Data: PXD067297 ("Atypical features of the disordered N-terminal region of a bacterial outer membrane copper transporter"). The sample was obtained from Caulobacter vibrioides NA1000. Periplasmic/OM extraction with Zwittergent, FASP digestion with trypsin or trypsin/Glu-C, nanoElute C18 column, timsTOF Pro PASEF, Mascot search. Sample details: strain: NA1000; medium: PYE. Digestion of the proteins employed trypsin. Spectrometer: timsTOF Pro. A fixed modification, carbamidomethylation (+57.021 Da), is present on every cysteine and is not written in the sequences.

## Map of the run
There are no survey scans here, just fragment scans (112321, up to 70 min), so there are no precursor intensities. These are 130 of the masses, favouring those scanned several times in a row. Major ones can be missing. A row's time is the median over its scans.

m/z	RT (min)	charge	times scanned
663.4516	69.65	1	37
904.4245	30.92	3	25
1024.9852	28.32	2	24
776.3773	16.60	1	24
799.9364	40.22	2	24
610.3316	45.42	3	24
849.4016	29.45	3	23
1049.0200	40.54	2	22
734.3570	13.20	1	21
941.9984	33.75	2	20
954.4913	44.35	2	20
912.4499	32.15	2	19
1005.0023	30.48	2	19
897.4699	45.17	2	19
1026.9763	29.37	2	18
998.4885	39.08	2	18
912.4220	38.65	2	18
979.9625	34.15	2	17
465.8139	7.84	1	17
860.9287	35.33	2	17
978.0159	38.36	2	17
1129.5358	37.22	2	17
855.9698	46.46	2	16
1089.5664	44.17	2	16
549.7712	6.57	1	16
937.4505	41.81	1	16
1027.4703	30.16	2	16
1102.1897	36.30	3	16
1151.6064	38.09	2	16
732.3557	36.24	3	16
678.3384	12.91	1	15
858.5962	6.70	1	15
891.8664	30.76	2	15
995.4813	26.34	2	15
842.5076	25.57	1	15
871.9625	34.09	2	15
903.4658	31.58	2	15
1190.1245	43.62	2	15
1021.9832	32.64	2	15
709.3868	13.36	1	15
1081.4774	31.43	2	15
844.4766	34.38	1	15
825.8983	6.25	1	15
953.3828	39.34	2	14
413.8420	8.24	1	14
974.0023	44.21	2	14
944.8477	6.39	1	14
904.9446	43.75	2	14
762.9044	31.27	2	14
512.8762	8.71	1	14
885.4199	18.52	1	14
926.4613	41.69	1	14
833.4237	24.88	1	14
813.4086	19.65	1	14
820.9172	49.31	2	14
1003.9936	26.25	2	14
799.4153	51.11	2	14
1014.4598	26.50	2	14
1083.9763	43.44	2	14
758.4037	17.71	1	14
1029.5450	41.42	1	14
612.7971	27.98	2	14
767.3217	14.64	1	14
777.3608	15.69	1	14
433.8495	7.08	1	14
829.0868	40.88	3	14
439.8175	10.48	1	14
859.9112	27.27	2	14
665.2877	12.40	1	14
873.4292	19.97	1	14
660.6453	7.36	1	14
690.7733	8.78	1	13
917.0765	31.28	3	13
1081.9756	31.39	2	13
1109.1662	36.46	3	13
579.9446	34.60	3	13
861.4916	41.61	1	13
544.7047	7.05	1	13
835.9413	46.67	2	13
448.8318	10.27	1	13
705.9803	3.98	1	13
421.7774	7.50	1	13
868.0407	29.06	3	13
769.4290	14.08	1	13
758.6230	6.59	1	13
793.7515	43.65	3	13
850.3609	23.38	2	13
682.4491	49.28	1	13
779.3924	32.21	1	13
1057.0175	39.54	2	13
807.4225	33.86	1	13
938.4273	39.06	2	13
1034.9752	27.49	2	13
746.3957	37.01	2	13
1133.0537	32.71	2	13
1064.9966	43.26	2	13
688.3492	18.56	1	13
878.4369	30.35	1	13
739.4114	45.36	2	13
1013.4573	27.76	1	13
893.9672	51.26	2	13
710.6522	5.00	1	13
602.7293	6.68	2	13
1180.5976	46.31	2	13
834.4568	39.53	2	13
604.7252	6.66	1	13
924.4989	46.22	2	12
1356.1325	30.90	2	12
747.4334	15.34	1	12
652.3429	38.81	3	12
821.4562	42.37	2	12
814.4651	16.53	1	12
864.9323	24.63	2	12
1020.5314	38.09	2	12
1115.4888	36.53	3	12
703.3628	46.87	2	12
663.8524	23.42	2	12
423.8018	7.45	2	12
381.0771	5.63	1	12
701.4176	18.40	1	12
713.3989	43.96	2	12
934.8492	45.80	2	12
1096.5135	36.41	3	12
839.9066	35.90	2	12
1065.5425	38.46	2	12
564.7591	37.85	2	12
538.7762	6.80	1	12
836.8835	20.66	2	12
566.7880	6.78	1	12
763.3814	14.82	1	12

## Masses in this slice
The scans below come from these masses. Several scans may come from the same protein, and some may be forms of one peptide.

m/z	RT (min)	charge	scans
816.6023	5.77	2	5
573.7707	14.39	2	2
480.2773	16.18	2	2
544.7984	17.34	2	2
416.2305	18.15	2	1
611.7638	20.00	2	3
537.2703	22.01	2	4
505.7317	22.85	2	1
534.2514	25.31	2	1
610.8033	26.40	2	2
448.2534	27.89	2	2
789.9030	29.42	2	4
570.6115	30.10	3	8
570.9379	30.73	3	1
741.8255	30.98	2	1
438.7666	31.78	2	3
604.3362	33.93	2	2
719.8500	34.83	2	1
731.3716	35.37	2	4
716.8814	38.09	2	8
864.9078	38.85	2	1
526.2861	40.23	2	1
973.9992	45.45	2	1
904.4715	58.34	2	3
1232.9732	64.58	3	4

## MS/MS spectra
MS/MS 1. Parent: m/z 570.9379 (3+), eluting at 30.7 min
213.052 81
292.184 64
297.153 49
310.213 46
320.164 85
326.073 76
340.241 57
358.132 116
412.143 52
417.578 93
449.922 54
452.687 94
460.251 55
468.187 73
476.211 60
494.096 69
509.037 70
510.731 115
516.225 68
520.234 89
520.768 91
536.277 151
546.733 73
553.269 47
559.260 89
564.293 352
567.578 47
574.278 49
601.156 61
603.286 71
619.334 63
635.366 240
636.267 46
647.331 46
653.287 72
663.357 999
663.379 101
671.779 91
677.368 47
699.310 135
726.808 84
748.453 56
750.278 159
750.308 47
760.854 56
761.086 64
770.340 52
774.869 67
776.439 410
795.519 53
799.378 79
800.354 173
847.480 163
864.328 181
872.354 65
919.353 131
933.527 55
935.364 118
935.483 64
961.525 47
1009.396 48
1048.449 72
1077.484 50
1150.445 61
What it could be:
1. RYPFVLANDDTQ(deam)DR	85%
Matched peaks:
213.052 81 n/a
292.184 64 n/a
297.153 49 n/a
310.213 46 n/a
320.164 85 n/a
326.073 76 n/a
340.241 57 n/a
358.132 116 n/a
412.143 52 n/a
417.578 93 n/a
449.922 54 n/a
452.687 94 n/a
460.251 55 n/a
468.187 73 y8^2
476.211 60 n/a
494.096 69 n/a
509.037 70 n/a
510.731 115 n/a
516.225 68 n/a
520.234 89 y4
520.768 91 n/a
536.277 151 n/a
546.733 73 n/a
553.269 47 n/a
559.260 89 n/a
564.293 352 b4
567.578 47 n/a
574.278 49 n/a
601.156 61 n/a
603.286 71 n/a
619.334 63 n/a
635.366 240 a5
636.267 46 n/a
647.331 46 n/a
653.287 72 n/a
663.357 999 b5
663.379 101 n/a
671.779 91 n/a
677.368 47 n/a
699.310 135 n/a
726.808 84 n/a
748.453 56 n/a
750.278 159 y6
750.308 47 n/a
760.854 56 n/a
761.086 64 n/a
770.340 52 n/a
774.869 67 n/a
776.439 410 b6
795.519 53 n/a
799.378 79 n/a
800.354 173 n/a
847.480 163 b7
864.328 181 y7
872.354 65 n/a
919.353 131 n/a
933.527 55 a8
935.364 118 y8
935.483 64 n/a
961.525 47 b8
1009.396 48 n/a
1048.449 72 y9
1077.484 50 n/a
1150.445 61 n/a

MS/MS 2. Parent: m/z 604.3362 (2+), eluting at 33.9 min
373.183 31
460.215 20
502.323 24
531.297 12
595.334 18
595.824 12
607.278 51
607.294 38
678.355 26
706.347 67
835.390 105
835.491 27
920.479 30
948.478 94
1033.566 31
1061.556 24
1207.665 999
What it could be:
1. RTDSFVQ(deam)ILK	99%
Matched peaks:
373.183 31 b3
460.215 20 b4
502.323 24 y4
531.297 12 n/a
595.334 18 parent-18^2
595.824 12 parent-17^2
607.278 51 b5
607.294 38 n/a
678.355 26 a6
706.347 67 b6
835.390 105 b7
835.491 27 y7
920.479 30 a8
948.478 94 b8
1033.566 31 y9-18
1061.556 24 b9
1207.665 999 parent

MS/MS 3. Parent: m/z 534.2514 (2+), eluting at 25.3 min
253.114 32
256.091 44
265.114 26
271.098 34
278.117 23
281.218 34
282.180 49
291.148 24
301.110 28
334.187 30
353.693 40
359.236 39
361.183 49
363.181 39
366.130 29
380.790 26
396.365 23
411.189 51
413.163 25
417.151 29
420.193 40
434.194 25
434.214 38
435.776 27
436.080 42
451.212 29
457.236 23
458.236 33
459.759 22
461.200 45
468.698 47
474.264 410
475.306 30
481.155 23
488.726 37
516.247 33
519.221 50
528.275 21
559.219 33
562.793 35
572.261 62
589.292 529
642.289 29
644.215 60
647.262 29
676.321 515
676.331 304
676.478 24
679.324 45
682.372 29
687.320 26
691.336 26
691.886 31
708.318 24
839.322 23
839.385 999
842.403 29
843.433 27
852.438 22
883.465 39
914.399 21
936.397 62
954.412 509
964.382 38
What it could be:
1. LDYSDIADR	99%
Matched peaks:
253.114 32 n/a
256.091 44 n/a
265.114 26 n/a
271.098 34 n/a
278.117 23 n/a
281.218 34 n/a
282.180 49 n/a
291.148 24 n/a
301.110 28 n/a
334.187 30 n/a
353.693 40 n/a
359.236 39 n/a
361.183 49 y3
363.181 39 n/a
366.130 29 internal-DYS
380.790 26 n/a
396.365 23 n/a
411.189 51 y7-18^2
413.163 25 n/a
417.151 29 n/a
420.193 40 y7^2
434.194 25 n/a
434.214 38 n/a
435.776 27 n/a
436.080 42 n/a
451.212 29 n/a
457.236 23 y4-17
458.236 33 n/a
459.759 22 n/a
461.200 45 b4-18
468.698 47 n/a
474.264 410 y4
475.306 30 n/a
481.155 23 internal-DYSD
488.726 37 n/a
516.247 33 n/a
519.221 50 n/a
528.275 21 n/a
559.219 33 n/a
562.793 35 n/a
572.261 62 y5-17
589.292 529 y5
642.289 29 n/a
644.215 60 n/a
647.262 29 n/a
676.321 515 y6
676.331 304 n/a
676.478 24 n/a
679.324 45 n/a
682.372 29 n/a
687.320 26 n/a
691.336 26 n/a
691.886 31 n/a
708.318 24 n/a
839.322 23 n/a
839.385 999 y7
842.403 29 n/a
843.433 27 n/a
852.438 22 n/a
883.465 39 n/a
914.399 21 n/a
936.397 62 y8-18
954.412 509 y8
964.382 38 n/a

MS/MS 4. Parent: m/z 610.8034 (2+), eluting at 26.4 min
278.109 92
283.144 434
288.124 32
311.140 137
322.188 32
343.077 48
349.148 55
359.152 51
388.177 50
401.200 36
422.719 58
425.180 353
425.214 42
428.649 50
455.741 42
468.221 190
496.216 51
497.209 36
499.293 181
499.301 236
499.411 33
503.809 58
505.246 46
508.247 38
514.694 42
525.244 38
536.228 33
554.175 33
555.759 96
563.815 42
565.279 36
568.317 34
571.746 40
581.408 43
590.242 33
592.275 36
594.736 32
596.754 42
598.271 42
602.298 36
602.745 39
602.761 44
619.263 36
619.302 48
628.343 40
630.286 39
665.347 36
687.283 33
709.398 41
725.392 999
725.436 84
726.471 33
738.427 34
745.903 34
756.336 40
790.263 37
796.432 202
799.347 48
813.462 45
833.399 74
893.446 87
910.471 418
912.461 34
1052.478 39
What it could be:
1. FYNAPEPLNR	99%
Matched peaks:
278.109 92 n/a
283.144 434 a2
288.124 32 n/a
311.140 137 b2
322.188 32 n/a
343.077 48 n/a
349.148 55 internal-YNA
359.152 51 n/a
388.177 50 n/a
401.200 36 n/a
422.719 58 n/a
425.180 353 b3
425.214 42 n/a
428.649 50 n/a
455.741 42 y8^2
468.221 190 a4
496.216 51 b4
497.209 36 n/a
499.293 181 n/a
499.301 236 y4
499.411 33 n/a
503.809 58 n/a
505.246 46 n/a
508.247 38 n/a
514.694 42 n/a
525.244 38 n/a
536.228 33 n/a
554.175 33 n/a
555.759 96 n/a
563.815 42 n/a
565.279 36 n/a
568.317 34 n/a
571.746 40 n/a
581.408 43 n/a
590.242 33 n/a
592.275 36 n/a
594.736 32 n/a
596.754 42 n/a
598.271 42 n/a
602.298 36 parent-17^2
602.745 39 n/a
602.761 44 n/a
619.263 36 n/a
619.302 48 n/a
628.343 40 y5
630.286 39 n/a
665.347 36 n/a
687.283 33 n/a
709.398 41 n/a
725.392 999 y6
725.436 84 n/a
726.471 33 n/a
738.427 34 n/a
745.903 34 n/a
756.336 40 n/a
790.263 37 n/a
796.432 202 y7
799.347 48 n/a
813.462 45 n/a
833.399 74 n/a
893.446 87 y8-17
910.471 418 y8
912.461 34 n/a
1052.478 39 n/a

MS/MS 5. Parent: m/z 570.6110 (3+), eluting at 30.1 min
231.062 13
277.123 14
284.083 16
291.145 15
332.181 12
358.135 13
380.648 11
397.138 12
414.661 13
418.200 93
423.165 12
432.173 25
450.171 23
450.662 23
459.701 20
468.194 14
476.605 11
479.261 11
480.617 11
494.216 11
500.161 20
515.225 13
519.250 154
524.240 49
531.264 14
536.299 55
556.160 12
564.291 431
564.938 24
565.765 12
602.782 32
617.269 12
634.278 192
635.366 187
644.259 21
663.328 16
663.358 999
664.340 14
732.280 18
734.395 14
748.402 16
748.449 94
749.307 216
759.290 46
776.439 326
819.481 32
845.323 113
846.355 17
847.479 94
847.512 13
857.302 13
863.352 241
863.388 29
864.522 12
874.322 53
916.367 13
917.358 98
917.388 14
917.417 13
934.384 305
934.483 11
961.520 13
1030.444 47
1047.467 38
Against scan 1, this peptide measures about 0.98 Da lighter. Recurring here: scan 1's b4, b5, b6, b7 and b8. Moved by the same mass: that scan's y4 to 519.250, y6 to 749.307, y7 to 863.352, y8 to 934.384, y9 to 1047.467.
What it could be:
1. RYPFVLANDDTQDR	99%
Matched peaks:
231.062 13 internal-DD
277.123 14 n/a
284.083 16 n/a
291.145 15 n/a
332.181 12 b5^2
358.135 13 n/a
380.648 11 n/a
397.138 12 n/a
414.661 13 n/a
418.200 93 y3
423.165 12 y7-18^2
432.173 25 y7^2
450.171 23 n/a
450.662 23 n/a
459.701 20 n/a
468.194 14 n/a
476.605 11 n/a
479.261 11 n/a
480.617 11 n/a
494.216 11 n/a
500.161 20 n/a
515.225 13 y9-18^2
519.250 154 y4
524.240 49 y9^2
531.264 14 n/a
536.299 55 a4
556.160 12 n/a
564.291 431 b4
564.938 24 parent-17^3
565.765 12 n/a
602.782 32 n/a
617.269 12 n/a
634.278 192 y5
635.366 187 a5
644.259 21 n/a
663.328 16 n/a
663.358 999 b5
664.340 14 n/a
732.280 18 y6-17
734.395 14 n/a
748.402 16 n/a
748.449 94 a6
749.307 216 y6
759.290 46 n/a
776.439 326 b6
819.481 32 a7
845.323 113 y7-18
846.355 17 n/a
847.479 94 b7
847.512 13 n/a
857.302 13 n/a
863.352 241 y7
863.388 29 n/a
864.522 12 n/a
874.322 53 n/a
916.367 13 y8-18
917.358 98 y8-17
917.388 14 n/a
917.417 13 n/a
934.384 305 y8
934.483 11 n/a
961.520 13 b8
1030.444 47 y9-17
1047.467 38 y9

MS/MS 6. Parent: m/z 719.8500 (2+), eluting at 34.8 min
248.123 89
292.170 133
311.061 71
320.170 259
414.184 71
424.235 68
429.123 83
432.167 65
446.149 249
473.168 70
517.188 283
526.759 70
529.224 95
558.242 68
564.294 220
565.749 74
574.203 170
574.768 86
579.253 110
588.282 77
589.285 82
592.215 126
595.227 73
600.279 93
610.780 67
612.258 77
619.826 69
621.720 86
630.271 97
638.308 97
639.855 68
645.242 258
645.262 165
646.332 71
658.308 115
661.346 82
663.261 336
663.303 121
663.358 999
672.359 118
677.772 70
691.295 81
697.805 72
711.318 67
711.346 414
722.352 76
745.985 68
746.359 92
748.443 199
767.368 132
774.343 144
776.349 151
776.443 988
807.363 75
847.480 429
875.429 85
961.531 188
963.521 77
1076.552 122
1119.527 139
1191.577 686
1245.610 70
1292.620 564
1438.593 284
Against scan 5, the neutral mass is about 271.13 Da lighter. Shared peaks include scan 5's b4, b5, b6, b7 and b8. Moved by the same mass: that scan's y4 to 248.123 (y2 here), y7 to 592.215 (y5 here), y8 to 663.261 (y6 here), y9 to 776.349 (y7 here).
What it could be:
1. RYPFVLANDDTQ	99%
Matched peaks:
248.123 89 y2
292.170 133 n/a
311.061 71 n/a
320.170 259 b2
414.184 71 n/a
424.235 68 n/a
429.123 83 n/a
432.167 65 n/a
446.149 249 internal-NDDT
473.168 70 n/a
517.188 283 n/a
526.759 70 n/a
529.224 95 n/a
558.242 68 n/a
564.294 220 b4
565.749 74 n/a
574.203 170 y5-18
574.768 86 n/a
579.253 110 n/a
588.282 77 n/a
589.285 82 n/a
592.215 126 y5
595.227 73 n/a
600.279 93 n/a
610.780 67 n/a
612.258 77 n/a
619.826 69 n/a
621.720 86 n/a
630.271 97 n/a
638.308 97 b11-17^2
639.855 68 n/a
645.242 258 y6-18
645.262 165 n/a
646.332 71 b5-17
658.308 115 n/a
661.346 82 n/a
663.261 336 y6
663.303 121 n/a
663.358 999 b5
672.359 118 n/a
677.772 70 n/a
691.295 81 n/a
697.805 72 n/a
711.318 67 n/a
711.346 414 parent-17^2
722.352 76 n/a
745.985 68 n/a
746.359 92 n/a
748.443 199 a6
767.368 132 n/a
774.343 144 n/a
776.349 151 y7
776.443 988 b6
807.363 75 n/a
847.480 429 b7
875.429 85 n/a
961.531 188 b8
963.521 77 n/a
1076.552 122 b9
1119.527 139 y10
1191.577 686 b10
1245.610 70 n/a
1292.620 564 b11
1438.593 284 n/a

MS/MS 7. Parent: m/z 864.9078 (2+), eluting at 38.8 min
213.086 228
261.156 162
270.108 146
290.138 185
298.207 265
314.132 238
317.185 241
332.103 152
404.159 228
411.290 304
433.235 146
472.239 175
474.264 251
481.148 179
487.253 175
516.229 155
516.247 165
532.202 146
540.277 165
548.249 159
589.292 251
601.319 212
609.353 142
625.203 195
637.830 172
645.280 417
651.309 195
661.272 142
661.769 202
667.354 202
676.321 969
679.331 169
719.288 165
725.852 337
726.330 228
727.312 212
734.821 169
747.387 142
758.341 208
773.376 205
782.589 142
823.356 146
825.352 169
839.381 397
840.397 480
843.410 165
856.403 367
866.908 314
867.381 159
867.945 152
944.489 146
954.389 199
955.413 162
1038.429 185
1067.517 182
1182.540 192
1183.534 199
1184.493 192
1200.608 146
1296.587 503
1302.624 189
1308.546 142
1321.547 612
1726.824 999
Relative to scan 3, the neutral mass is about 661.31 Da heavier. Recurring here: that scan's y4, y5, y6 and y7.
What it could be:
1. FLATNDLDYSDIADR	99%
Matched peaks:
213.086 228 n/a
261.156 162 b2
270.108 146 n/a
290.138 185 n/a
298.207 265 n/a
314.132 238 n/a
317.185 241 n/a
332.103 152 n/a
404.159 228 n/a
411.290 304 n/a
433.235 146 b4
472.239 175 n/a
474.264 251 y4
481.148 179 n/a
487.253 175 n/a
516.229 155 n/a
516.247 165 n/a
532.202 146 n/a
540.277 165 n/a
548.249 159 n/a
589.292 251 y5
601.319 212 n/a
609.353 142 n/a
625.203 195 n/a
637.830 172 n/a
645.280 417 b6-17
651.309 195 n/a
661.272 142 n/a
661.769 202 n/a
667.354 202 n/a
676.321 969 y6
679.331 169 n/a
719.288 165 n/a
725.852 337 n/a
726.330 228 y13-17^2
727.312 212 n/a
734.821 169 y13^2
747.387 142 n/a
758.341 208 n/a
773.376 205 n/a
782.589 142 n/a
823.356 146 n/a
825.352 169 n/a
839.381 397 y7
840.397 480 n/a
843.410 165 n/a
856.403 367 parent-17^2
866.908 314 n/a
867.381 159 n/a
867.945 152 n/a
944.489 146 n/a
954.389 199 n/a
955.413 162 n/a
1038.429 185 n/a
1067.517 182 y9
1182.540 192 y10
1183.534 199 y10 13C
1184.493 192 n/a
1200.608 146 n/a
1296.587 503 y11
1302.624 189 n/a
1308.546 142 n/a
1321.547 612 n/a
1726.824 999 n/a

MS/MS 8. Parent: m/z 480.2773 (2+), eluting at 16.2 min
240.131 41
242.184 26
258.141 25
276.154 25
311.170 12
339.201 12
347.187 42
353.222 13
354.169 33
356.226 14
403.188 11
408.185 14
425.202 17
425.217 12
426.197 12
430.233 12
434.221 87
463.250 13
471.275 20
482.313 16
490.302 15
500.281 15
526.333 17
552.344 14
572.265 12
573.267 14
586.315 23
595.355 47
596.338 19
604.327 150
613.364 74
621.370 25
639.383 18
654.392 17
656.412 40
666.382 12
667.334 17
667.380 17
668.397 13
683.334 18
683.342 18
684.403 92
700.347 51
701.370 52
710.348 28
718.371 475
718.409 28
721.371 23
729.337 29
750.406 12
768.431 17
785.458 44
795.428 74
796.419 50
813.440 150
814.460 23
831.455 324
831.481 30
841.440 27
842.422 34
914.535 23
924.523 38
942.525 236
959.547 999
What it could be:
1. KLNGLSAEK	99%
Matched peaks:
240.131 41 n/a
242.184 26 b2
258.141 25 y2-18
276.154 25 y2
311.170 12 n/a
339.201 12 b3-17
347.187 42 y3
353.222 13 n/a
354.169 33 n/a
356.226 14 b3
403.188 11 n/a
408.185 14 n/a
425.202 17 n/a
425.217 12 n/a
426.197 12 n/a
430.233 12 n/a
434.221 87 y4
463.250 13 n/a
471.275 20 parent-18^2
482.313 16 n/a
490.302 15 n/a
500.281 15 n/a
526.333 17 b5
552.344 14 n/a
572.265 12 n/a
573.267 14 n/a
586.315 23 y6-18
595.355 47 b6-18
596.338 19 b6-17
604.327 150 y6
613.364 74 b6
621.370 25 n/a
639.383 18 n/a
654.392 17 n/a
656.412 40 n/a
666.382 12 b7-18
667.334 17 n/a
667.380 17 b7-17
668.397 13 n/a
683.334 18 n/a
683.342 18 n/a
684.403 92 b7
700.347 51 y7-18
701.370 52 n/a
710.348 28 n/a
718.371 475 y7
718.409 28 n/a
721.371 23 n/a
729.337 29 n/a
750.406 12 n/a
768.431 17 n/a
785.458 44 n/a
795.428 74 b8-18
796.419 50 b8-17
813.440 150 b8
814.460 23 n/a
831.455 324 y8
831.481 30 n/a
841.440 27 n/a
842.422 34 n/a
914.535 23 n/a
924.523 38 n/a
942.525 236 n/a
959.547 999 parent

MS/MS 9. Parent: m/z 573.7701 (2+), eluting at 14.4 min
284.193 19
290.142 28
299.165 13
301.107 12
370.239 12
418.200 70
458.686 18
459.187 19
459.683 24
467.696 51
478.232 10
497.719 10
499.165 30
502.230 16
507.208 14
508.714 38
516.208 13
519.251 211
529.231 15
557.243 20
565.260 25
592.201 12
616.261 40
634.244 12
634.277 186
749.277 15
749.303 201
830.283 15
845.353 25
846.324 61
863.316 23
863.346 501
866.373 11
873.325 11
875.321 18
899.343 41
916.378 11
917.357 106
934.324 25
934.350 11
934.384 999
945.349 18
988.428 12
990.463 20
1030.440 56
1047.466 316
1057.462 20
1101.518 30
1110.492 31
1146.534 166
Compared with scan 5, the neutral mass is about 563.29 Da lighter. Shared peaks include that scan's y3, y4, y5, y6, y7, y8 and y9. Shifted by that mass: that scan's b7 to 284.193 (b3 here).
What it could be:
1. VLANDDTQDR	99%
Matched peaks:
284.193 19 b3
290.142 28 y2
299.165 13 n/a
301.107 12 n/a
370.239 12 n/a
418.200 70 y3
458.686 18 y8-18^2
459.187 19 y8-17^2
459.683 24 n/a
467.696 51 y8^2
478.232 10 n/a
497.719 10 n/a
499.165 30 n/a
502.230 16 y4-17
507.208 14 n/a
508.714 38 n/a
516.208 13 n/a
519.251 211 y4
529.231 15 n/a
557.243 20 n/a
565.260 25 parent-17^2
592.201 12 n/a
616.261 40 y5-18
634.244 12 n/a
634.277 186 y5
749.277 15 n/a
749.303 201 y6
830.283 15 n/a
845.353 25 n/a
846.324 61 y7-17
863.316 23 n/a
863.346 501 y7
866.373 11 n/a
873.325 11 n/a
875.321 18 n/a
899.343 41 n/a
916.378 11 y8-18
917.357 106 y8-17
934.324 25 n/a
934.350 11 n/a
934.384 999 y8
945.349 18 n/a
988.428 12 n/a
990.463 20 n/a
1030.440 56 y9-17
1047.466 316 y9
1057.462 20 n/a
1101.518 30 n/a
1110.492 31 n/a
1146.534 166 parent

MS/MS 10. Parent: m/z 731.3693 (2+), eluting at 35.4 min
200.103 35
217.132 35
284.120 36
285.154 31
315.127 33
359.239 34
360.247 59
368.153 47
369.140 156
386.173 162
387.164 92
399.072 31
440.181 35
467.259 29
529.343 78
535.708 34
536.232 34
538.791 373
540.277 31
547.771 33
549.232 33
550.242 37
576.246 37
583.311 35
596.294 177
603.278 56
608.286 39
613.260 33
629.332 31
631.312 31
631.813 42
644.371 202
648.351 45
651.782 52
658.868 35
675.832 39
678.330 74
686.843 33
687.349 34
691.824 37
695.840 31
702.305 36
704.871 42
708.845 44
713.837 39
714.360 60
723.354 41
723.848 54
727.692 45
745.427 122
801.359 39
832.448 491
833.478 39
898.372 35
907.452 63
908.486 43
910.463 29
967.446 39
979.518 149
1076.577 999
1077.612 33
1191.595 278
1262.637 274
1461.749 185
What it could be:
1. AQADPFSTDAVALR	99%
Matched peaks:
200.103 35 b2
217.132 35 n/a
284.120 36 n/a
285.154 31 n/a
315.127 33 internal-QAD
359.239 34 y3
360.247 59 n/a
368.153 47 b4-18
369.140 156 b4-17
386.173 162 b4
387.164 92 n/a
399.072 31 n/a
440.181 35 n/a
467.259 29 n/a
529.343 78 y5
535.708 34 n/a
536.232 34 n/a
538.791 373 y10^2
540.277 31 n/a
547.771 33 n/a
549.232 33 n/a
550.242 37 n/a
576.246 37 n/a
583.311 35 n/a
596.294 177 y11^2
603.278 56 n/a
608.286 39 n/a
613.260 33 b6-17
629.332 31 n/a
631.312 31 n/a
631.813 42 y12^2
644.371 202 y6
648.351 45 n/a
651.782 52 n/a
658.868 35 n/a
675.832 39 n/a
678.330 74 n/a
686.843 33 y13-18^2
687.349 34 y13-17^2
691.824 37 n/a
695.840 31 y13^2
702.305 36 n/a
704.871 42 n/a
708.845 44 n/a
713.837 39 n/a
714.360 60 n/a
723.354 41 n/a
723.848 54 n/a
727.692 45 n/a
745.427 122 y7
801.359 39 n/a
832.448 491 y8
833.478 39 n/a
898.372 35 n/a
907.452 63 n/a
908.486 43 n/a
910.463 29 n/a
967.446 39 n/a
979.518 149 y9
1076.577 999 y10
1077.612 33 n/a
1191.595 278 y11
1262.637 274 y12
1461.749 185 n/a

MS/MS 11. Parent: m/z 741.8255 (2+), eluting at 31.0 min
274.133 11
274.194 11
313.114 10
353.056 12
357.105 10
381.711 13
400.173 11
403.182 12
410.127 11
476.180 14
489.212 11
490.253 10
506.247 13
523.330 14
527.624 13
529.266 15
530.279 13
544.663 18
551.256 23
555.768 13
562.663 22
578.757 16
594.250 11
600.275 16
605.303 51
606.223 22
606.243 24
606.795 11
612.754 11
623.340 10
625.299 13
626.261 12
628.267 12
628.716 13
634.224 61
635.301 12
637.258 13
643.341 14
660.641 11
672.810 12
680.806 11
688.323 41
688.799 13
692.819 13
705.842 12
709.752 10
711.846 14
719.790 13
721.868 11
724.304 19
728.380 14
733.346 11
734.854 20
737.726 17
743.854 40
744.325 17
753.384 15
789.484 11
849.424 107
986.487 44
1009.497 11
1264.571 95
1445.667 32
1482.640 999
What it could be:
1. SMYDHPFQWGSK	80%
Matched peaks:
274.133 11 n/a
274.194 11 n/a
313.114 10 n/a
353.056 12 n/a
357.105 10 n/a
381.711 13 n/a
400.173 11 n/a
403.182 12 n/a
410.127 11 n/a
476.180 14 n/a
489.212 11 n/a
490.253 10 n/a
506.247 13 n/a
523.330 14 n/a
527.624 13 n/a
529.266 15 n/a
530.279 13 n/a
544.663 18 n/a
551.256 23 y9^2
555.768 13 n/a
562.663 22 n/a
578.757 16 n/a
594.250 11 n/a
600.275 16 n/a
605.303 51 y5
606.223 22 n/a
606.243 24 n/a
606.795 11 n/a
612.754 11 n/a
623.340 10 n/a
625.299 13 n/a
626.261 12 n/a
628.267 12 n/a
628.716 13 n/a
634.224 61 b5
635.301 12 n/a
637.258 13 n/a
643.341 14 n/a
660.641 11 n/a
672.810 12 n/a
680.806 11 n/a
688.323 41 n/a
688.799 13 n/a
692.819 13 n/a
705.842 12 n/a
709.752 10 n/a
711.846 14 n/a
719.790 13 n/a
721.868 11 n/a
724.304 19 n/a
728.380 14 n/a
733.346 11 n/a
734.854 20 n/a
737.726 17 n/a
743.854 40 n/a
744.325 17 n/a
753.384 15 n/a
789.484 11 n/a
849.424 107 y7
986.487 44 y8
1009.497 11 n/a
1264.571 95 y10
1445.667 32 n/a
1482.640 999 parent

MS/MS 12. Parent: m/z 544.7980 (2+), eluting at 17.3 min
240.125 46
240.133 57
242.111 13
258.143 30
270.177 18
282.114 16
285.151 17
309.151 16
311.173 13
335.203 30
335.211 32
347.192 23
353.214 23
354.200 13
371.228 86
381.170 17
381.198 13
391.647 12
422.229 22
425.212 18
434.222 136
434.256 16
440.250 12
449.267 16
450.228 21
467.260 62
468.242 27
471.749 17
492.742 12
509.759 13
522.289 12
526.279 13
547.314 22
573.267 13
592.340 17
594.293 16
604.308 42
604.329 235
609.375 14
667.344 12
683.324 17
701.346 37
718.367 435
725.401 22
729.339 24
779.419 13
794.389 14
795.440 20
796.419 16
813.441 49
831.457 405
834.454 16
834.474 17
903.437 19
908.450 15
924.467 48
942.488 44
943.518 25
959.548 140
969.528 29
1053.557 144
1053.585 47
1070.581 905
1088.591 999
Relative to scan 8, the neutral mass is about 129.04 Da heavier. Recurring here: that scan's y3, y4, y6, y7 and y8. Moved by the same mass: scan 8's b2 to 371.228 (b3 here), b7 to 813.441 (b8 here), b8 to 942.488 (b9 here).
What it could be:
1. EKLNGLSAEK	99%
Matched peaks:
240.125 46 n/a
240.133 57 b2-18
242.111 13 n/a
258.143 30 b2
270.177 18 n/a
282.114 16 n/a
285.151 17 n/a
309.151 16 n/a
311.173 13 n/a
335.203 30 n/a
335.211 32 n/a
347.192 23 y3
353.214 23 b3-18
354.200 13 b3-17
371.228 86 b3
381.170 17 n/a
381.198 13 n/a
391.647 12 n/a
422.229 22 n/a
425.212 18 n/a
434.222 136 y4
434.256 16 n/a
440.250 12 n/a
449.267 16 n/a
450.228 21 n/a
467.260 62 b4-18
468.242 27 b4-17
471.749 17 b9^2
492.742 12 n/a
509.759 13 n/a
522.289 12 n/a
526.279 13 n/a
547.314 22 y5
573.267 13 n/a
592.340 17 n/a
594.293 16 n/a
604.308 42 n/a
604.329 235 y6
609.375 14 n/a
667.344 12 n/a
683.324 17 n/a
701.346 37 y7-17
718.367 435 y7
725.401 22 n/a
729.339 24 n/a
779.419 13 n/a
794.389 14 n/a
795.440 20 b8-18
796.419 16 b8-17
813.441 49 b8
831.457 405 y8
834.454 16 n/a
834.474 17 n/a
903.437 19 n/a
908.450 15 n/a
924.467 48 b9-18
942.488 44 b9
943.518 25 n/a
959.548 140 y9
969.528 29 n/a
1053.557 144 n/a
1053.585 47 n/a
1070.581 905 n/a
1088.591 999 parent

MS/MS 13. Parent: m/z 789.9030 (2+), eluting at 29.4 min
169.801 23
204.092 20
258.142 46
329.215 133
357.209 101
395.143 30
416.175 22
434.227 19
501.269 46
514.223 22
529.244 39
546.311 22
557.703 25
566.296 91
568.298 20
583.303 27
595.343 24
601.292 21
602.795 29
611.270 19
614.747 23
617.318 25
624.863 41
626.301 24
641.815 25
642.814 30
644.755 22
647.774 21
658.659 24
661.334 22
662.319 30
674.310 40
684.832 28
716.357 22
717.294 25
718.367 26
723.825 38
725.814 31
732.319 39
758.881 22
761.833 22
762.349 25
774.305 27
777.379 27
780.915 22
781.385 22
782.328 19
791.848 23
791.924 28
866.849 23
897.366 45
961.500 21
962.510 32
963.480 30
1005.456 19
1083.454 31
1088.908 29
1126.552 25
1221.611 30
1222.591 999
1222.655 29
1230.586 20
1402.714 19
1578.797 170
What it could be: no reliable match

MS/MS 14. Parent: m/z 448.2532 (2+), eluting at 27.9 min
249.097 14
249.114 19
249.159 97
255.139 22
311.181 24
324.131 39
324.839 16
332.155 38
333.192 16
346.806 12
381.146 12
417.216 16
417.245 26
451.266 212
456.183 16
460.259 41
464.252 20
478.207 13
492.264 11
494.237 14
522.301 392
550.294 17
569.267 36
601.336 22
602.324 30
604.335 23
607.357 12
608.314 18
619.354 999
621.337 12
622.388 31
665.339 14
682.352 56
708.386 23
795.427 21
What it could be:
1. YIPAYIR	95%
Matched peaks:
249.097 14 n/a
249.114 19 n/a
249.159 97 a2
255.139 22 n/a
311.181 24 n/a
324.131 39 n/a
324.839 16 n/a
332.155 38 n/a
333.192 16 n/a
346.806 12 n/a
381.146 12 n/a
417.216 16 n/a
417.245 26 n/a
451.266 212 y3
456.183 16 n/a
460.259 41 n/a
464.252 20 n/a
478.207 13 n/a
492.264 11 n/a
494.237 14 n/a
522.301 392 y4
550.294 17 n/a
569.267 36 n/a
601.336 22 n/a
602.324 30 y5-17
604.335 23 n/a
607.357 12 n/a
608.314 18 b5
619.354 999 y5
621.337 12 n/a
622.388 31 n/a
665.339 14 n/a
682.352 56 n/a
708.386 23 n/a
795.427 21 n/a

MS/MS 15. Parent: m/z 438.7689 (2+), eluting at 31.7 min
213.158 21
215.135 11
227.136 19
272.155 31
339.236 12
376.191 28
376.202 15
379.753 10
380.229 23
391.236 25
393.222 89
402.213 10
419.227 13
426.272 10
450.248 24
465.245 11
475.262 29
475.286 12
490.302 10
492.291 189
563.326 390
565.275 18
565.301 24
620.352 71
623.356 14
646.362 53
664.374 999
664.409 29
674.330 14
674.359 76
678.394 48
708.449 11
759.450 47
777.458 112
What it could be:
1. VLTAVFAR	99%
Matched peaks:
213.158 21 b2
215.135 11 n/a
227.136 19 n/a
272.155 31 n/a
339.236 12 n/a
376.191 28 n/a
376.202 15 n/a
379.753 10 n/a
380.229 23 y7-18^2
391.236 25 n/a
393.222 89 y3
402.213 10 n/a
419.227 13 internal-TAVF
426.272 10 n/a
450.248 24 n/a
465.245 11 n/a
475.262 29 y4-17
475.286 12 n/a
490.302 10 n/a
492.291 189 y4
563.326 390 y5
565.275 18 n/a
565.301 24 n/a
620.352 71 n/a
623.356 14 n/a
646.362 53 y6-18
664.374 999 y6
664.409 29 n/a
674.330 14 n/a
674.359 76 n/a
678.394 48 n/a
708.449 11 n/a
759.450 47 y7-18
777.458 112 y7

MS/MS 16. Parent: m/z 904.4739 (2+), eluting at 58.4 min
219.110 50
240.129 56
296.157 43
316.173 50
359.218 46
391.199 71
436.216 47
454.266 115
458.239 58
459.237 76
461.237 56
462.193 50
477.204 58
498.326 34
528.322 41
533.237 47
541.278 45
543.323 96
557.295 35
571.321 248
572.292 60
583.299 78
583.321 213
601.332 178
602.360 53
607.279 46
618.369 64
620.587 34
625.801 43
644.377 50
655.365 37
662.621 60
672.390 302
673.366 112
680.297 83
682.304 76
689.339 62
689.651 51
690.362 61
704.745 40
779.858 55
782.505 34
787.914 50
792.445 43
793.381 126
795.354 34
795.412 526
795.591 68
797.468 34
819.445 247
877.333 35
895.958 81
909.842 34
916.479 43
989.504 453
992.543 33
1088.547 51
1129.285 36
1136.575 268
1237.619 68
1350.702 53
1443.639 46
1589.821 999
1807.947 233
What it could be:
1. FAPAALTFPVIFAGDDR	99%
Matched peaks:
219.110 50 b2
240.129 56 n/a
296.157 43 n/a
316.173 50 n/a
359.218 46 n/a
391.199 71 n/a
436.216 47 n/a
454.266 115 internal-PAALT
458.239 58 b5
459.237 76 n/a
461.237 56 n/a
462.193 50 y4
477.204 58 n/a
498.326 34 n/a
528.322 41 n/a
533.237 47 y5
541.278 45 n/a
543.323 96 n/a
557.295 35 n/a
571.321 248 b6
572.292 60 n/a
583.299 78 n/a
583.321 213 n/a
601.332 178 internal-PAALTF
602.360 53 n/a
607.279 46 n/a
618.369 64 n/a
620.587 34 n/a
625.801 43 n/a
644.377 50 n/a
655.365 37 n/a
662.621 60 n/a
672.390 302 n/a
673.366 112 n/a
680.297 83 y6
682.304 76 n/a
689.339 62 n/a
689.651 51 n/a
690.362 61 n/a
704.745 40 n/a
779.858 55 n/a
782.505 34 n/a
787.914 50 n/a
792.445 43 n/a
793.381 126 y7
795.354 34 n/a
795.412 526 y15^2
795.591 68 n/a
797.468 34 n/a
819.445 247 b8
877.333 35 n/a
895.958 81 parent-17^2
909.842 34 n/a
916.479 43 b9
989.504 453 y9
992.543 33 n/a
1088.547 51 n/a
1129.285 36 n/a
1136.575 268 y10
1237.619 68 y11
1350.702 53 y12
1443.639 46 n/a
1589.821 999 y15
1807.947 233 n/a

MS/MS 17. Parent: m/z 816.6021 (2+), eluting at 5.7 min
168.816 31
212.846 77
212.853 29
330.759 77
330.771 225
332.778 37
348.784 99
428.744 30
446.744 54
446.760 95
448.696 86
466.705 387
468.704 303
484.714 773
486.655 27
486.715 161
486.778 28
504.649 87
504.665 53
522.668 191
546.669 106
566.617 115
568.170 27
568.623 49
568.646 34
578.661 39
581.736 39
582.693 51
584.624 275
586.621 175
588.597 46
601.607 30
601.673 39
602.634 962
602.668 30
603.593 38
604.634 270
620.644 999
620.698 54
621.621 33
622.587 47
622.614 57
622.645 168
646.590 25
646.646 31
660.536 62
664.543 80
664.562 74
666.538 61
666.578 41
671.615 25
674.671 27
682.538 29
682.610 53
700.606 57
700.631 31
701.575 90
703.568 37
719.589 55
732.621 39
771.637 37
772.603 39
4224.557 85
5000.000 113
What it could be: no confident match

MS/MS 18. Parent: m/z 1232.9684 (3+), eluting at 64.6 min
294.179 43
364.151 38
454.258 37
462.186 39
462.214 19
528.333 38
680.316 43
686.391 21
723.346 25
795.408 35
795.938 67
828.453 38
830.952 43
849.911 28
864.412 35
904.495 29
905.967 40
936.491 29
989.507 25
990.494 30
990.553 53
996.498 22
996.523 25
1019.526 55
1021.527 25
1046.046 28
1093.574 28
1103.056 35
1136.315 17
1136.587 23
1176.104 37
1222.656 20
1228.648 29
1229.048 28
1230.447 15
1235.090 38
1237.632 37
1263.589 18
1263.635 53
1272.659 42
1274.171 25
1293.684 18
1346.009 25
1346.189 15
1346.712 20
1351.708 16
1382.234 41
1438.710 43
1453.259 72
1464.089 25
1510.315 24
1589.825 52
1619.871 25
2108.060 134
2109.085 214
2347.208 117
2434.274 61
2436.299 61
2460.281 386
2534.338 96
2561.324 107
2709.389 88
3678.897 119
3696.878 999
Against scan 16, this peptide measures about 1888.95 Da heavier. Recurring here: scan 16's y4, y9, y10, y11, y15 and y15^2. Moved by the same mass: that scan's b2 to 2108.060 (b21 here), b5 to 2347.208 (b24 here), b6 to 2460.281 (b25 here).
What it could be:
1. DKPYAFAAAGTAVPLTVSEFAPAALTFPVIFAGDDR	90%
Matched peaks:
294.179 43 n/a
364.151 38 internal-SEF
454.258 37 n/a
462.186 39 y4
462.214 19 n/a
528.333 38 n/a
680.316 43 n/a
686.391 21 n/a
723.346 25 n/a
795.408 35 y15^2
795.938 67 n/a
828.453 38 b17-18^2
830.952 43 y16^2
849.911 28 n/a
864.412 35 b8
904.495 29 n/a
905.967 40 n/a
936.491 29 b19-18^2
989.507 25 y9
990.494 30 n/a
990.553 53 n/a
996.498 22 n/a
996.523 25 n/a
1019.526 55 n/a
1021.527 25 n/a
1046.046 28 b21-17^2
1093.574 28 n/a
1103.056 35 b22^2
1136.315 17 n/a
1136.587 23 y10
1176.104 37 n/a
1222.656 20 n/a
1228.648 29 n/a
1229.048 28 n/a
1230.447 15 n/a
1235.090 38 n/a
1237.632 37 y11
1263.589 18 n/a
1263.635 53 b13
1272.659 42 b26-17^2
1274.171 25 n/a
1293.684 18 y25-18^2
1346.009 25 n/a
1346.189 15 b27-17^2
1346.712 20 n/a
1351.708 16 n/a
1382.234 41 n/a
1438.710 43 n/a
1453.259 72 n/a
1464.089 25 n/a
1510.315 24 n/a
1589.825 52 y15
1619.871 25 n/a
2108.060 134 b21
2109.085 214 n/a
2347.208 117 b24
2434.274 61 y23
2436.299 61 n/a
2460.281 386 b25
2534.338 96 n/a
2561.324 107 b26
2709.389 88 n/a
3678.897 119 n/a
3696.878 999 parent

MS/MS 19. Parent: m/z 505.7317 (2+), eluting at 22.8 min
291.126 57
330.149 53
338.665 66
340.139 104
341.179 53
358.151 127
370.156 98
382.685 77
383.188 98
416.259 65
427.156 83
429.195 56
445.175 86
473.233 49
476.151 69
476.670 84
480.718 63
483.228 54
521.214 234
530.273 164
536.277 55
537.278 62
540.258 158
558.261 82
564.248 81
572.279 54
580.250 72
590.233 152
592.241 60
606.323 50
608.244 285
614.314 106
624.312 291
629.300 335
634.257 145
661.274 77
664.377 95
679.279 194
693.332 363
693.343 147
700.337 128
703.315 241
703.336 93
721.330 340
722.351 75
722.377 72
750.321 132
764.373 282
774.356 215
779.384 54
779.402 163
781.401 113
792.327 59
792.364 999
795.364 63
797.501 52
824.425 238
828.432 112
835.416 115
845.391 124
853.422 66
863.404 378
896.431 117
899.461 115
What it could be:
1. YGHYSLAAE	99%
Matched peaks:
291.126 57 n/a
330.149 53 n/a
338.665 66 n/a
340.139 104 b3-18
341.179 53 n/a
358.151 127 b3
370.156 98 n/a
382.685 77 n/a
383.188 98 n/a
416.259 65 n/a
427.156 83 n/a
429.195 56 n/a
445.175 86 n/a
473.233 49 n/a
476.151 69 n/a
476.670 84 n/a
480.718 63 n/a
483.228 54 n/a
521.214 234 b4
530.273 164 n/a
536.277 55 n/a
537.278 62 n/a
540.258 158 n/a
558.261 82 n/a
564.248 81 n/a
572.279 54 n/a
580.250 72 a5
590.233 152 b5-18
592.241 60 n/a
606.323 50 n/a
608.244 285 b5
614.314 106 n/a
624.312 291 n/a
629.300 335 n/a
634.257 145 n/a
661.274 77 n/a
664.377 95 n/a
679.279 194 n/a
693.332 363 a6
693.343 147 n/a
700.337 128 n/a
703.315 241 b6-18
703.336 93 n/a
721.330 340 b6
722.351 75 n/a
722.377 72 n/a
750.321 132 n/a
764.373 282 a7
774.356 215 b7-18
779.384 54 n/a
779.402 163 n/a
781.401 113 n/a
792.327 59 n/a
792.364 999 b7
795.364 63 n/a
797.501 52 n/a
824.425 238 n/a
828.432 112 n/a
835.416 115 n/a
845.391 124 b8-18
853.422 66 n/a
863.404 378 b8
896.431 117 n/a
899.461 115 n/a

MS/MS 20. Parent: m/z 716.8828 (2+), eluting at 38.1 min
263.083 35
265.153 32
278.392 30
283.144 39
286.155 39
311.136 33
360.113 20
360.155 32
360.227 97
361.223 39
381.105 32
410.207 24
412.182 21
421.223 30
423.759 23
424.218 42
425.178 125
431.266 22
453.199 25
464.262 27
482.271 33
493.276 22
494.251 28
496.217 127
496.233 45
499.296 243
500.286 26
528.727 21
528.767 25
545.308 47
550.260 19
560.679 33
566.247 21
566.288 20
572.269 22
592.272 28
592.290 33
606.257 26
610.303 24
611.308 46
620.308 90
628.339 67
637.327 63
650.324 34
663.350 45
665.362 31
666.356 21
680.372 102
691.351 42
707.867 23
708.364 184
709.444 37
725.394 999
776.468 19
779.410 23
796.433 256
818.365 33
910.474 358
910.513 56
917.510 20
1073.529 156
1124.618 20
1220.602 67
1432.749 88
Compared with scan 4, this peptide measures about 212.16 Da heavier. The peaks in common include that scan's y4, y5, y6, y7 and y8. Moved by the same mass: scan 4's b3 to 637.327 (b5 here), b4 to 708.364 (b6 here).
What it could be:
1. VLFYNAPEPLNR	99%
Matched peaks:
263.083 35 n/a
265.153 32 n/a
278.392 30 n/a
283.144 39 internal-FY-28
286.155 39 n/a
311.136 33 internal-FY
360.113 20 n/a
360.155 32 n/a
360.227 97 b3
361.223 39 n/a
381.105 32 n/a
410.207 24 n/a
412.182 21 internal-NAPE
421.223 30 n/a
423.759 23 n/a
424.218 42 internal-LFY
425.178 125 internal-FYN
431.266 22 n/a
453.199 25 n/a
464.262 27 n/a
482.271 33 y4-17
493.276 22 n/a
494.251 28 n/a
496.217 127 internal-FYNA
496.233 45 n/a
499.296 243 y4
500.286 26 n/a
528.727 21 n/a
528.767 25 y9-17^2
545.308 47 n/a
550.260 19 n/a
560.679 33 n/a
566.247 21 n/a
566.288 20 n/a
572.269 22 n/a
592.272 28 n/a
592.290 33 n/a
606.257 26 n/a
610.303 24 n/a
611.308 46 y5-17
620.308 90 b5-17
628.339 67 y5
637.327 63 b5
650.324 34 n/a
663.350 45 n/a
665.362 31 n/a
666.356 21 n/a
680.372 102 a6
691.351 42 b6-17
707.867 23 parent-18^2
708.364 184 b6
709.444 37 n/a
725.394 999 y6
776.468 19 n/a
779.410 23 y7-17
796.433 256 y7
818.365 33 n/a
910.474 358 y8
910.513 56 n/a
917.510 20 n/a
1073.529 156 y9
1124.618 20 n/a
1220.602 67 y10
1432.749 88 parent

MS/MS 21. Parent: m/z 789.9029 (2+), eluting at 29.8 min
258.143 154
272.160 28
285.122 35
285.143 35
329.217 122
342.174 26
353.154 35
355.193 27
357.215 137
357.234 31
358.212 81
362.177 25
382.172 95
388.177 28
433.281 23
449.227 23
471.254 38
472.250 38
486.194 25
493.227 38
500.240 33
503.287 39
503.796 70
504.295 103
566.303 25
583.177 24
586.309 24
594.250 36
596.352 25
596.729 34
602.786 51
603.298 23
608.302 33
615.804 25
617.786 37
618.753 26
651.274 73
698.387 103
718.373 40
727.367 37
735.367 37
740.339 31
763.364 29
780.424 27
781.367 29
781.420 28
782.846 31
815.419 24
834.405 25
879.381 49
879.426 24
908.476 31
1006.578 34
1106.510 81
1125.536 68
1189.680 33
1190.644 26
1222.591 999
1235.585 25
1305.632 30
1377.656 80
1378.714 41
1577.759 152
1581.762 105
What it could be: unidentified

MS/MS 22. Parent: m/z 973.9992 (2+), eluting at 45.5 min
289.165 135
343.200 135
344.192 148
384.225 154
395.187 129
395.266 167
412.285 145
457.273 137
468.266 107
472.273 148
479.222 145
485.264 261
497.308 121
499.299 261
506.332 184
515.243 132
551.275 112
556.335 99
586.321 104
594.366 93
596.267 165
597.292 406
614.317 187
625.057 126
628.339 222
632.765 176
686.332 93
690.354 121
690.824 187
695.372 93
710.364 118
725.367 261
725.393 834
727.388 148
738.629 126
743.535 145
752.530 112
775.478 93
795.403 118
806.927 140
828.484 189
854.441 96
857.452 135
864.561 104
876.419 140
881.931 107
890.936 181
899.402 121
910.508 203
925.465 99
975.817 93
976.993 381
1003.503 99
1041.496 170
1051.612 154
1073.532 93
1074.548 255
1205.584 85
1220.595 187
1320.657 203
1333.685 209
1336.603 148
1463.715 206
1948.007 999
Compared with scan 20, the neutral mass is about 514.23 Da heavier. Shared peaks include scan 20's y4, y5, y6, y9 and y10.
What it could be:
1. EITGNVLFYNAPEPLNR	98%
Matched peaks:
289.165 135 y2
343.200 135 n/a
344.192 148 n/a
384.225 154 internal-GNVL
395.187 129 n/a
395.266 167 n/a
412.285 145 n/a
457.273 137 n/a
468.266 107 n/a
472.273 148 n/a
479.222 145 n/a
485.264 261 n/a
497.308 121 n/a
499.299 261 y4
506.332 184 n/a
515.243 132 b5
551.275 112 n/a
556.335 99 n/a
586.321 104 a6
594.366 93 n/a
596.267 165 n/a
597.292 406 b6-17
614.317 187 b6
625.057 126 n/a
628.339 222 y5
632.765 176 n/a
686.332 93 n/a
690.354 121 n/a
690.824 187 n/a
695.372 93 n/a
710.364 118 b7-17
725.367 261 n/a
725.393 834 y6
727.388 148 b7
738.629 126 n/a
743.535 145 n/a
752.530 112 n/a
775.478 93 n/a
795.403 118 n/a
806.927 140 n/a
828.484 189 n/a
854.441 96 n/a
857.452 135 b8-17
864.561 104 n/a
876.419 140 n/a
881.931 107 n/a
890.936 181 n/a
899.402 121 n/a
910.508 203 n/a
925.465 99 n/a
975.817 93 n/a
976.993 381 n/a
1003.503 99 n/a
1041.496 170 n/a
1051.612 154 n/a
1073.532 93 y9
1074.548 255 n/a
1205.584 85 b11-17
1220.595 187 y10
1320.657 203 n/a
1333.685 209 y11
1336.603 148 n/a
1463.715 206 n/a
1948.007 999 n/a

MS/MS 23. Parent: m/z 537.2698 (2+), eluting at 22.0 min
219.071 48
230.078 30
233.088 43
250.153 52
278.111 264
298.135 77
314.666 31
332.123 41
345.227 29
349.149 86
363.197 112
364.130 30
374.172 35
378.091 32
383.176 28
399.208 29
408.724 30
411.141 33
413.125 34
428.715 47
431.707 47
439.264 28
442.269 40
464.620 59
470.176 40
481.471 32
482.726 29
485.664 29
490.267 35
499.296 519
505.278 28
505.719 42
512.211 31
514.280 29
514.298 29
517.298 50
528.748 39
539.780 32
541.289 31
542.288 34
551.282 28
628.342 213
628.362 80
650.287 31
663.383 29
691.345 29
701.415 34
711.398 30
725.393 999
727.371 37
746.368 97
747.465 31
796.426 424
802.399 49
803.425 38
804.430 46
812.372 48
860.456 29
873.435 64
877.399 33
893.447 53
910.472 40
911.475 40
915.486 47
Relative to scan 4, this peptide measures about 147.07 Da lighter. The peaks in common include scan 4's y4, y5, y6, y7 and y8. Moved by the same mass: that scan's b3 to 278.111 (b2 here), b4 to 349.149 (b3 here).
What it could be:
1. YNAPEPLNR	99%
Matched peaks:
219.071 48 n/a
230.078 30 n/a
233.088 43 n/a
250.153 52 y4^2
278.111 264 b2
298.135 77 n/a
314.666 31 n/a
332.123 41 b3-17
345.227 29 n/a
349.149 86 b3
363.197 112 y6^2
364.130 30 n/a
374.172 35 n/a
378.091 32 n/a
383.176 28 n/a
399.208 29 n/a
408.724 30 n/a
411.141 33 n/a
413.125 34 n/a
428.715 47 n/a
431.707 47 n/a
439.264 28 n/a
442.269 40 n/a
464.620 59 n/a
470.176 40 n/a
481.471 32 n/a
482.726 29 n/a
485.664 29 n/a
490.267 35 n/a
499.296 519 y4
505.278 28 n/a
505.719 42 n/a
512.211 31 n/a
514.280 29 n/a
514.298 29 n/a
517.298 50 n/a
528.748 39 parent-17^2
539.780 32 n/a
541.289 31 n/a
542.288 34 n/a
551.282 28 internal-PEPLN
628.342 213 y5
628.362 80 n/a
650.287 31 n/a
663.383 29 n/a
691.345 29 n/a
701.415 34 n/a
711.398 30 n/a
725.393 999 y6
727.371 37 n/a
746.368 97 n/a
747.465 31 n/a
796.426 424 y7
802.399 49 n/a
803.425 38 n/a
804.430 46 n/a
812.372 48 n/a
860.456 29 n/a
873.435 64 n/a
877.399 33 n/a
893.447 53 y8-17
910.472 40 y8
911.475 40 y8 13C
915.486 47 n/a

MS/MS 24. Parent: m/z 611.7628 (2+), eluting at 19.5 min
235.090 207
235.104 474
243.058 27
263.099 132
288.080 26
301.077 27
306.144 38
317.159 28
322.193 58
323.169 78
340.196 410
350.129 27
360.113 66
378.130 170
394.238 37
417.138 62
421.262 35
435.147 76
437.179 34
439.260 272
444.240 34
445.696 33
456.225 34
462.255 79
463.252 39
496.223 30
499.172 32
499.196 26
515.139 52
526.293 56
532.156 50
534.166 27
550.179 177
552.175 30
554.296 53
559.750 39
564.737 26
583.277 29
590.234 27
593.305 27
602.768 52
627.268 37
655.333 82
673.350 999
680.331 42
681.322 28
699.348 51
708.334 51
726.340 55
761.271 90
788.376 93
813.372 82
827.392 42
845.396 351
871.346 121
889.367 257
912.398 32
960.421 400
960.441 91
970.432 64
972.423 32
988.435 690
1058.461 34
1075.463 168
What it could be:
1. DFDGDPNKVSE	99%
Matched peaks:
235.090 207 y2
235.104 474 a2
243.058 27 n/a
263.099 132 b2
288.080 26 internal-DGD
301.077 27 n/a
306.144 38 n/a
317.159 28 n/a
322.193 58 n/a
323.169 78 n/a
340.196 410 internal-PNK
350.129 27 a3
360.113 66 b3-18
378.130 170 b3
394.238 37 n/a
417.138 62 b4-18
421.262 35 n/a
435.147 76 b4
437.179 34 n/a
439.260 272 n/a
444.240 34 y4-18
445.696 33 n/a
456.225 34 n/a
462.255 79 y4
463.252 39 n/a
496.223 30 n/a
499.172 32 n/a
499.196 26 n/a
515.139 52 n/a
526.293 56 internal-PNKVS
532.156 50 n/a
534.166 27 n/a
550.179 177 b5
552.175 30 n/a
554.296 53 n/a
559.750 39 n/a
564.737 26 n/a
583.277 29 n/a
590.234 27 n/a
593.305 27 n/a
602.768 52 n/a
627.268 37 n/a
655.333 82 y6-18
673.350 999 y6
680.331 42 n/a
681.322 28 n/a
699.348 51 n/a
708.334 51 n/a
726.340 55 n/a
761.271 90 b7
788.376 93 y7
813.372 82 n/a
827.392 42 y8-18
845.396 351 y8
871.346 121 b8-18
889.367 257 b8
912.398 32 n/a
960.421 400 y9
960.441 91 a9
970.432 64 b9-18
972.423 32 n/a
988.435 690 b9
1058.461 34 n/a
1075.463 168 b10

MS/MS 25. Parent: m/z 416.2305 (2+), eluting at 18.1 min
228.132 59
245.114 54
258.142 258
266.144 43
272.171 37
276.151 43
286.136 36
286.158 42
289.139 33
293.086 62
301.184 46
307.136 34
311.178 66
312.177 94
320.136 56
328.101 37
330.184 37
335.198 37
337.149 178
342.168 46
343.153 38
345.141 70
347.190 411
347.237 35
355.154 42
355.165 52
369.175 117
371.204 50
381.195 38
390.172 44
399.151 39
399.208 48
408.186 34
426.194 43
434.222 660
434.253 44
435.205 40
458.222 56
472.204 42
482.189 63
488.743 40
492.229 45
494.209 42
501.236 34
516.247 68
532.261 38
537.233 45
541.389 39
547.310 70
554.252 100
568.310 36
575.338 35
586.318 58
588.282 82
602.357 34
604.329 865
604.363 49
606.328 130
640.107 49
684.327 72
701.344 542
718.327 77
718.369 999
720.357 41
Relative to scan 8, the neutral mass is about 128.09 Da lighter. Recurring here: that scan's y2, y3, y4, y6 and y7. Shifted by that mass: scan 8's b3 to 228.132 (b2 here).
What it could be:
1. LNGLSAEK	99%
Matched peaks:
228.132 59 b2
245.114 54 n/a
258.142 258 y2-18
266.144 43 n/a
272.171 37 n/a
276.151 43 y2
286.136 36 n/a
286.158 42 n/a
289.139 33 n/a
293.086 62 n/a
301.184 46 n/a
307.136 34 n/a
311.178 66 n/a
312.177 94 n/a
320.136 56 n/a
328.101 37 n/a
330.184 37 n/a
335.198 37 n/a
337.149 178 n/a
342.168 46 n/a
343.153 38 n/a
345.141 70 n/a
347.190 411 y3
347.237 35 n/a
355.154 42 n/a
355.165 52 n/a
369.175 117 n/a
371.204 50 n/a
381.195 38 n/a
390.172 44 n/a
399.151 39 n/a
399.208 48 n/a
408.186 34 n/a
426.194 43 n/a
434.222 660 y4
434.253 44 n/a
435.205 40 n/a
458.222 56 n/a
472.204 42 n/a
482.189 63 n/a
488.743 40 n/a
492.229 45 n/a
494.209 42 n/a
501.236 34 n/a
516.247 68 n/a
532.261 38 n/a
537.233 45 n/a
541.389 39 n/a
547.310 70 y5
554.252 100 n/a
568.310 36 n/a
575.338 35 n/a
586.318 58 y6-18
588.282 82 n/a
602.357 34 n/a
604.329 865 y6
604.363 49 n/a
606.328 130 n/a
640.107 49 n/a
684.327 72 n/a
701.344 542 y7-17
718.327 77 n/a
718.369 999 y7
720.357 41 n/a

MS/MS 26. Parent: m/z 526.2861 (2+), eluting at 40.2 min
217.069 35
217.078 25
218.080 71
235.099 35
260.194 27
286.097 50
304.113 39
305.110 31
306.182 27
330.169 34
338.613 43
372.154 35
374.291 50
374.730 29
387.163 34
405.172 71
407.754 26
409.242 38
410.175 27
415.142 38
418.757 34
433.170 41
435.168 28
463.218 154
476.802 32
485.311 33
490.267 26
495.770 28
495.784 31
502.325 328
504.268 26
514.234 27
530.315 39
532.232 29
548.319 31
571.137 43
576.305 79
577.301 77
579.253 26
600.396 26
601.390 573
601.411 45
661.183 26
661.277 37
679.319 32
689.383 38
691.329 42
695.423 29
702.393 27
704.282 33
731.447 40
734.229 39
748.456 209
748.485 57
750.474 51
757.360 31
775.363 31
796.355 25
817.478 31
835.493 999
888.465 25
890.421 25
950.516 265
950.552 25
Relative to scan 2, the neutral mass is about 156.10 Da lighter. Shared peaks include that scan's y4 and y7. Moved by the same mass: scan 2's b3 to 217.078 (b2 here), b4 to 304.113 (b3 here).
What it could be:
1. TDSFVQ(deam)ILK	98%
Matched peaks:
217.069 35 n/a
217.078 25 b2
218.080 71 n/a
235.099 35 n/a
260.194 27 y2
286.097 50 n/a
304.113 39 b3
305.110 31 n/a
306.182 27 n/a
330.169 34 n/a
338.613 43 n/a
372.154 35 n/a
374.291 50 n/a
374.730 29 y6^2
387.163 34 n/a
405.172 71 n/a
407.754 26 n/a
409.242 38 y7-18^2
410.175 27 n/a
415.142 38 n/a
418.757 34 n/a
433.170 41 b4-18
435.168 28 n/a
463.218 154 internal-SFVQ(deam)
476.802 32 n/a
485.311 33 n/a
490.267 26 n/a
495.770 28 n/a
495.784 31 n/a
502.325 328 y4
504.268 26 n/a
514.234 27 n/a
530.315 39 n/a
532.232 29 b5-18
548.319 31 n/a
571.137 43 n/a
576.305 79 n/a
577.301 77 n/a
579.253 26 n/a
600.396 26 n/a
601.390 573 y5
601.411 45 n/a
661.183 26 n/a
661.277 37 b6-18
679.319 32 n/a
689.383 38 n/a
691.329 42 n/a
695.423 29 n/a
702.393 27 n/a
704.282 33 n/a
731.447 40 y6-17
734.229 39 n/a
748.456 209 y6
748.485 57 n/a
750.474 51 n/a
757.360 31 n/a
775.363 31 b7-17
796.355 25 n/a
817.478 31 y7-18
835.493 999 y7
888.465 25 n/a
890.421 25 n/a
950.516 265 y8
950.552 25 n/a

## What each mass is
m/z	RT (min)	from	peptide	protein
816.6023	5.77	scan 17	unknown	-
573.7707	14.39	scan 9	VLANDDTQDR	SapC surface layer protein (A0A0H3C4Q7)
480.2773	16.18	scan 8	KLNGLSAEK	SapC surface layer protein (A0A0H3C4Q7)
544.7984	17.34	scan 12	EKLNGLSAEK	SapC surface layer protein (A0A0H3C4Q7)
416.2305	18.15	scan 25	LNGLSAEK	SapC surface layer protein (A0A0H3C4Q7)
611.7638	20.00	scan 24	DFDGDPNKVSE	ccoO
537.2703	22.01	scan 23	YNAPEPLNR	SapC surface layer protein (A0A0H3C4Q7)
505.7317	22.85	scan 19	YGHYSLAAE	ccoO
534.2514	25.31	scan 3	LDYSDIADR	ccoO
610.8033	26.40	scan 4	FYNAPEPLNR	SapC surface layer protein (A0A0H3C4Q7)
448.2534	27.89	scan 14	YIPAYIR	SapC surface layer protein (A0A0H3C4Q7)
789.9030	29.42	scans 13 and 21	unknown	-
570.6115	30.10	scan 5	RYPFVLANDDTQDR	SapC surface layer protein (A0A0H3C4Q7)
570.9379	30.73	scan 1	RYPFVLANDDTQ(deam)DR	SapC surface layer protein (A0A0H3C4Q7)
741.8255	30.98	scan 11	SMYDHPFQWGSK (uncertain)	ccoO, if the peptide is right
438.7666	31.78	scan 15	VLTAVFAR	Hypoxanthine-guanine phosphoribosyltransferase (A0A0H3CA25)
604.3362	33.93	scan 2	RTDSFVQ(deam)ILK	SapC surface layer protein (A0A0H3C4Q7)
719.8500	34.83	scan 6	RYPFVLANDDTQ	SapC surface layer protein (A0A0H3C4Q7)
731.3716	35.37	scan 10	AQADPFSTDAVALR	ccoO
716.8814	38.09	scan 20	VLFYNAPEPLNR	SapC surface layer protein (A0A0H3C4Q7)
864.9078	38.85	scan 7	FLATNDLDYSDIADR	ccoO
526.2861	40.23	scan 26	TDSFVQ(deam)ILK	SapC surface layer protein (A0A0H3C4Q7)
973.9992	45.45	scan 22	EITGNVLFYNAPEPLNR	SapC surface layer protein (A0A0H3C4Q7)
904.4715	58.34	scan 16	FAPAALTFPVIFAGDDR	SapC surface layer protein (A0A0H3C4Q7)
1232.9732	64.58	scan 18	DKPYAFAAAGTAVPLTVSEFAPAALTFPVIFAGDDR	SapC surface layer protein (A0A0H3C4Q7)

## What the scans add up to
- Scans 1, 2, 4, 5, 6, 8, 9, 12, 14, 16, 18, 20, 22, 23, 25 and 26: 15 peptides of SapC surface layer protein (CCNA_00215, A0A0H3C4Q7). These scans cover residues 9-25, 37-72, 99-119, 166-175 and 212-221 of its 262 residues.
- Scans 3, 7, 10, 19 and 24: 5 peptides of Cytochrome cbb3 oxidase, cytochrome c subunit ccoO (ccoO, A0A0H3C6N3). These scans cover residues 86-94, 145-159, 184-197 and 208-218 of its 247 residues. Scan 11 may belong here too.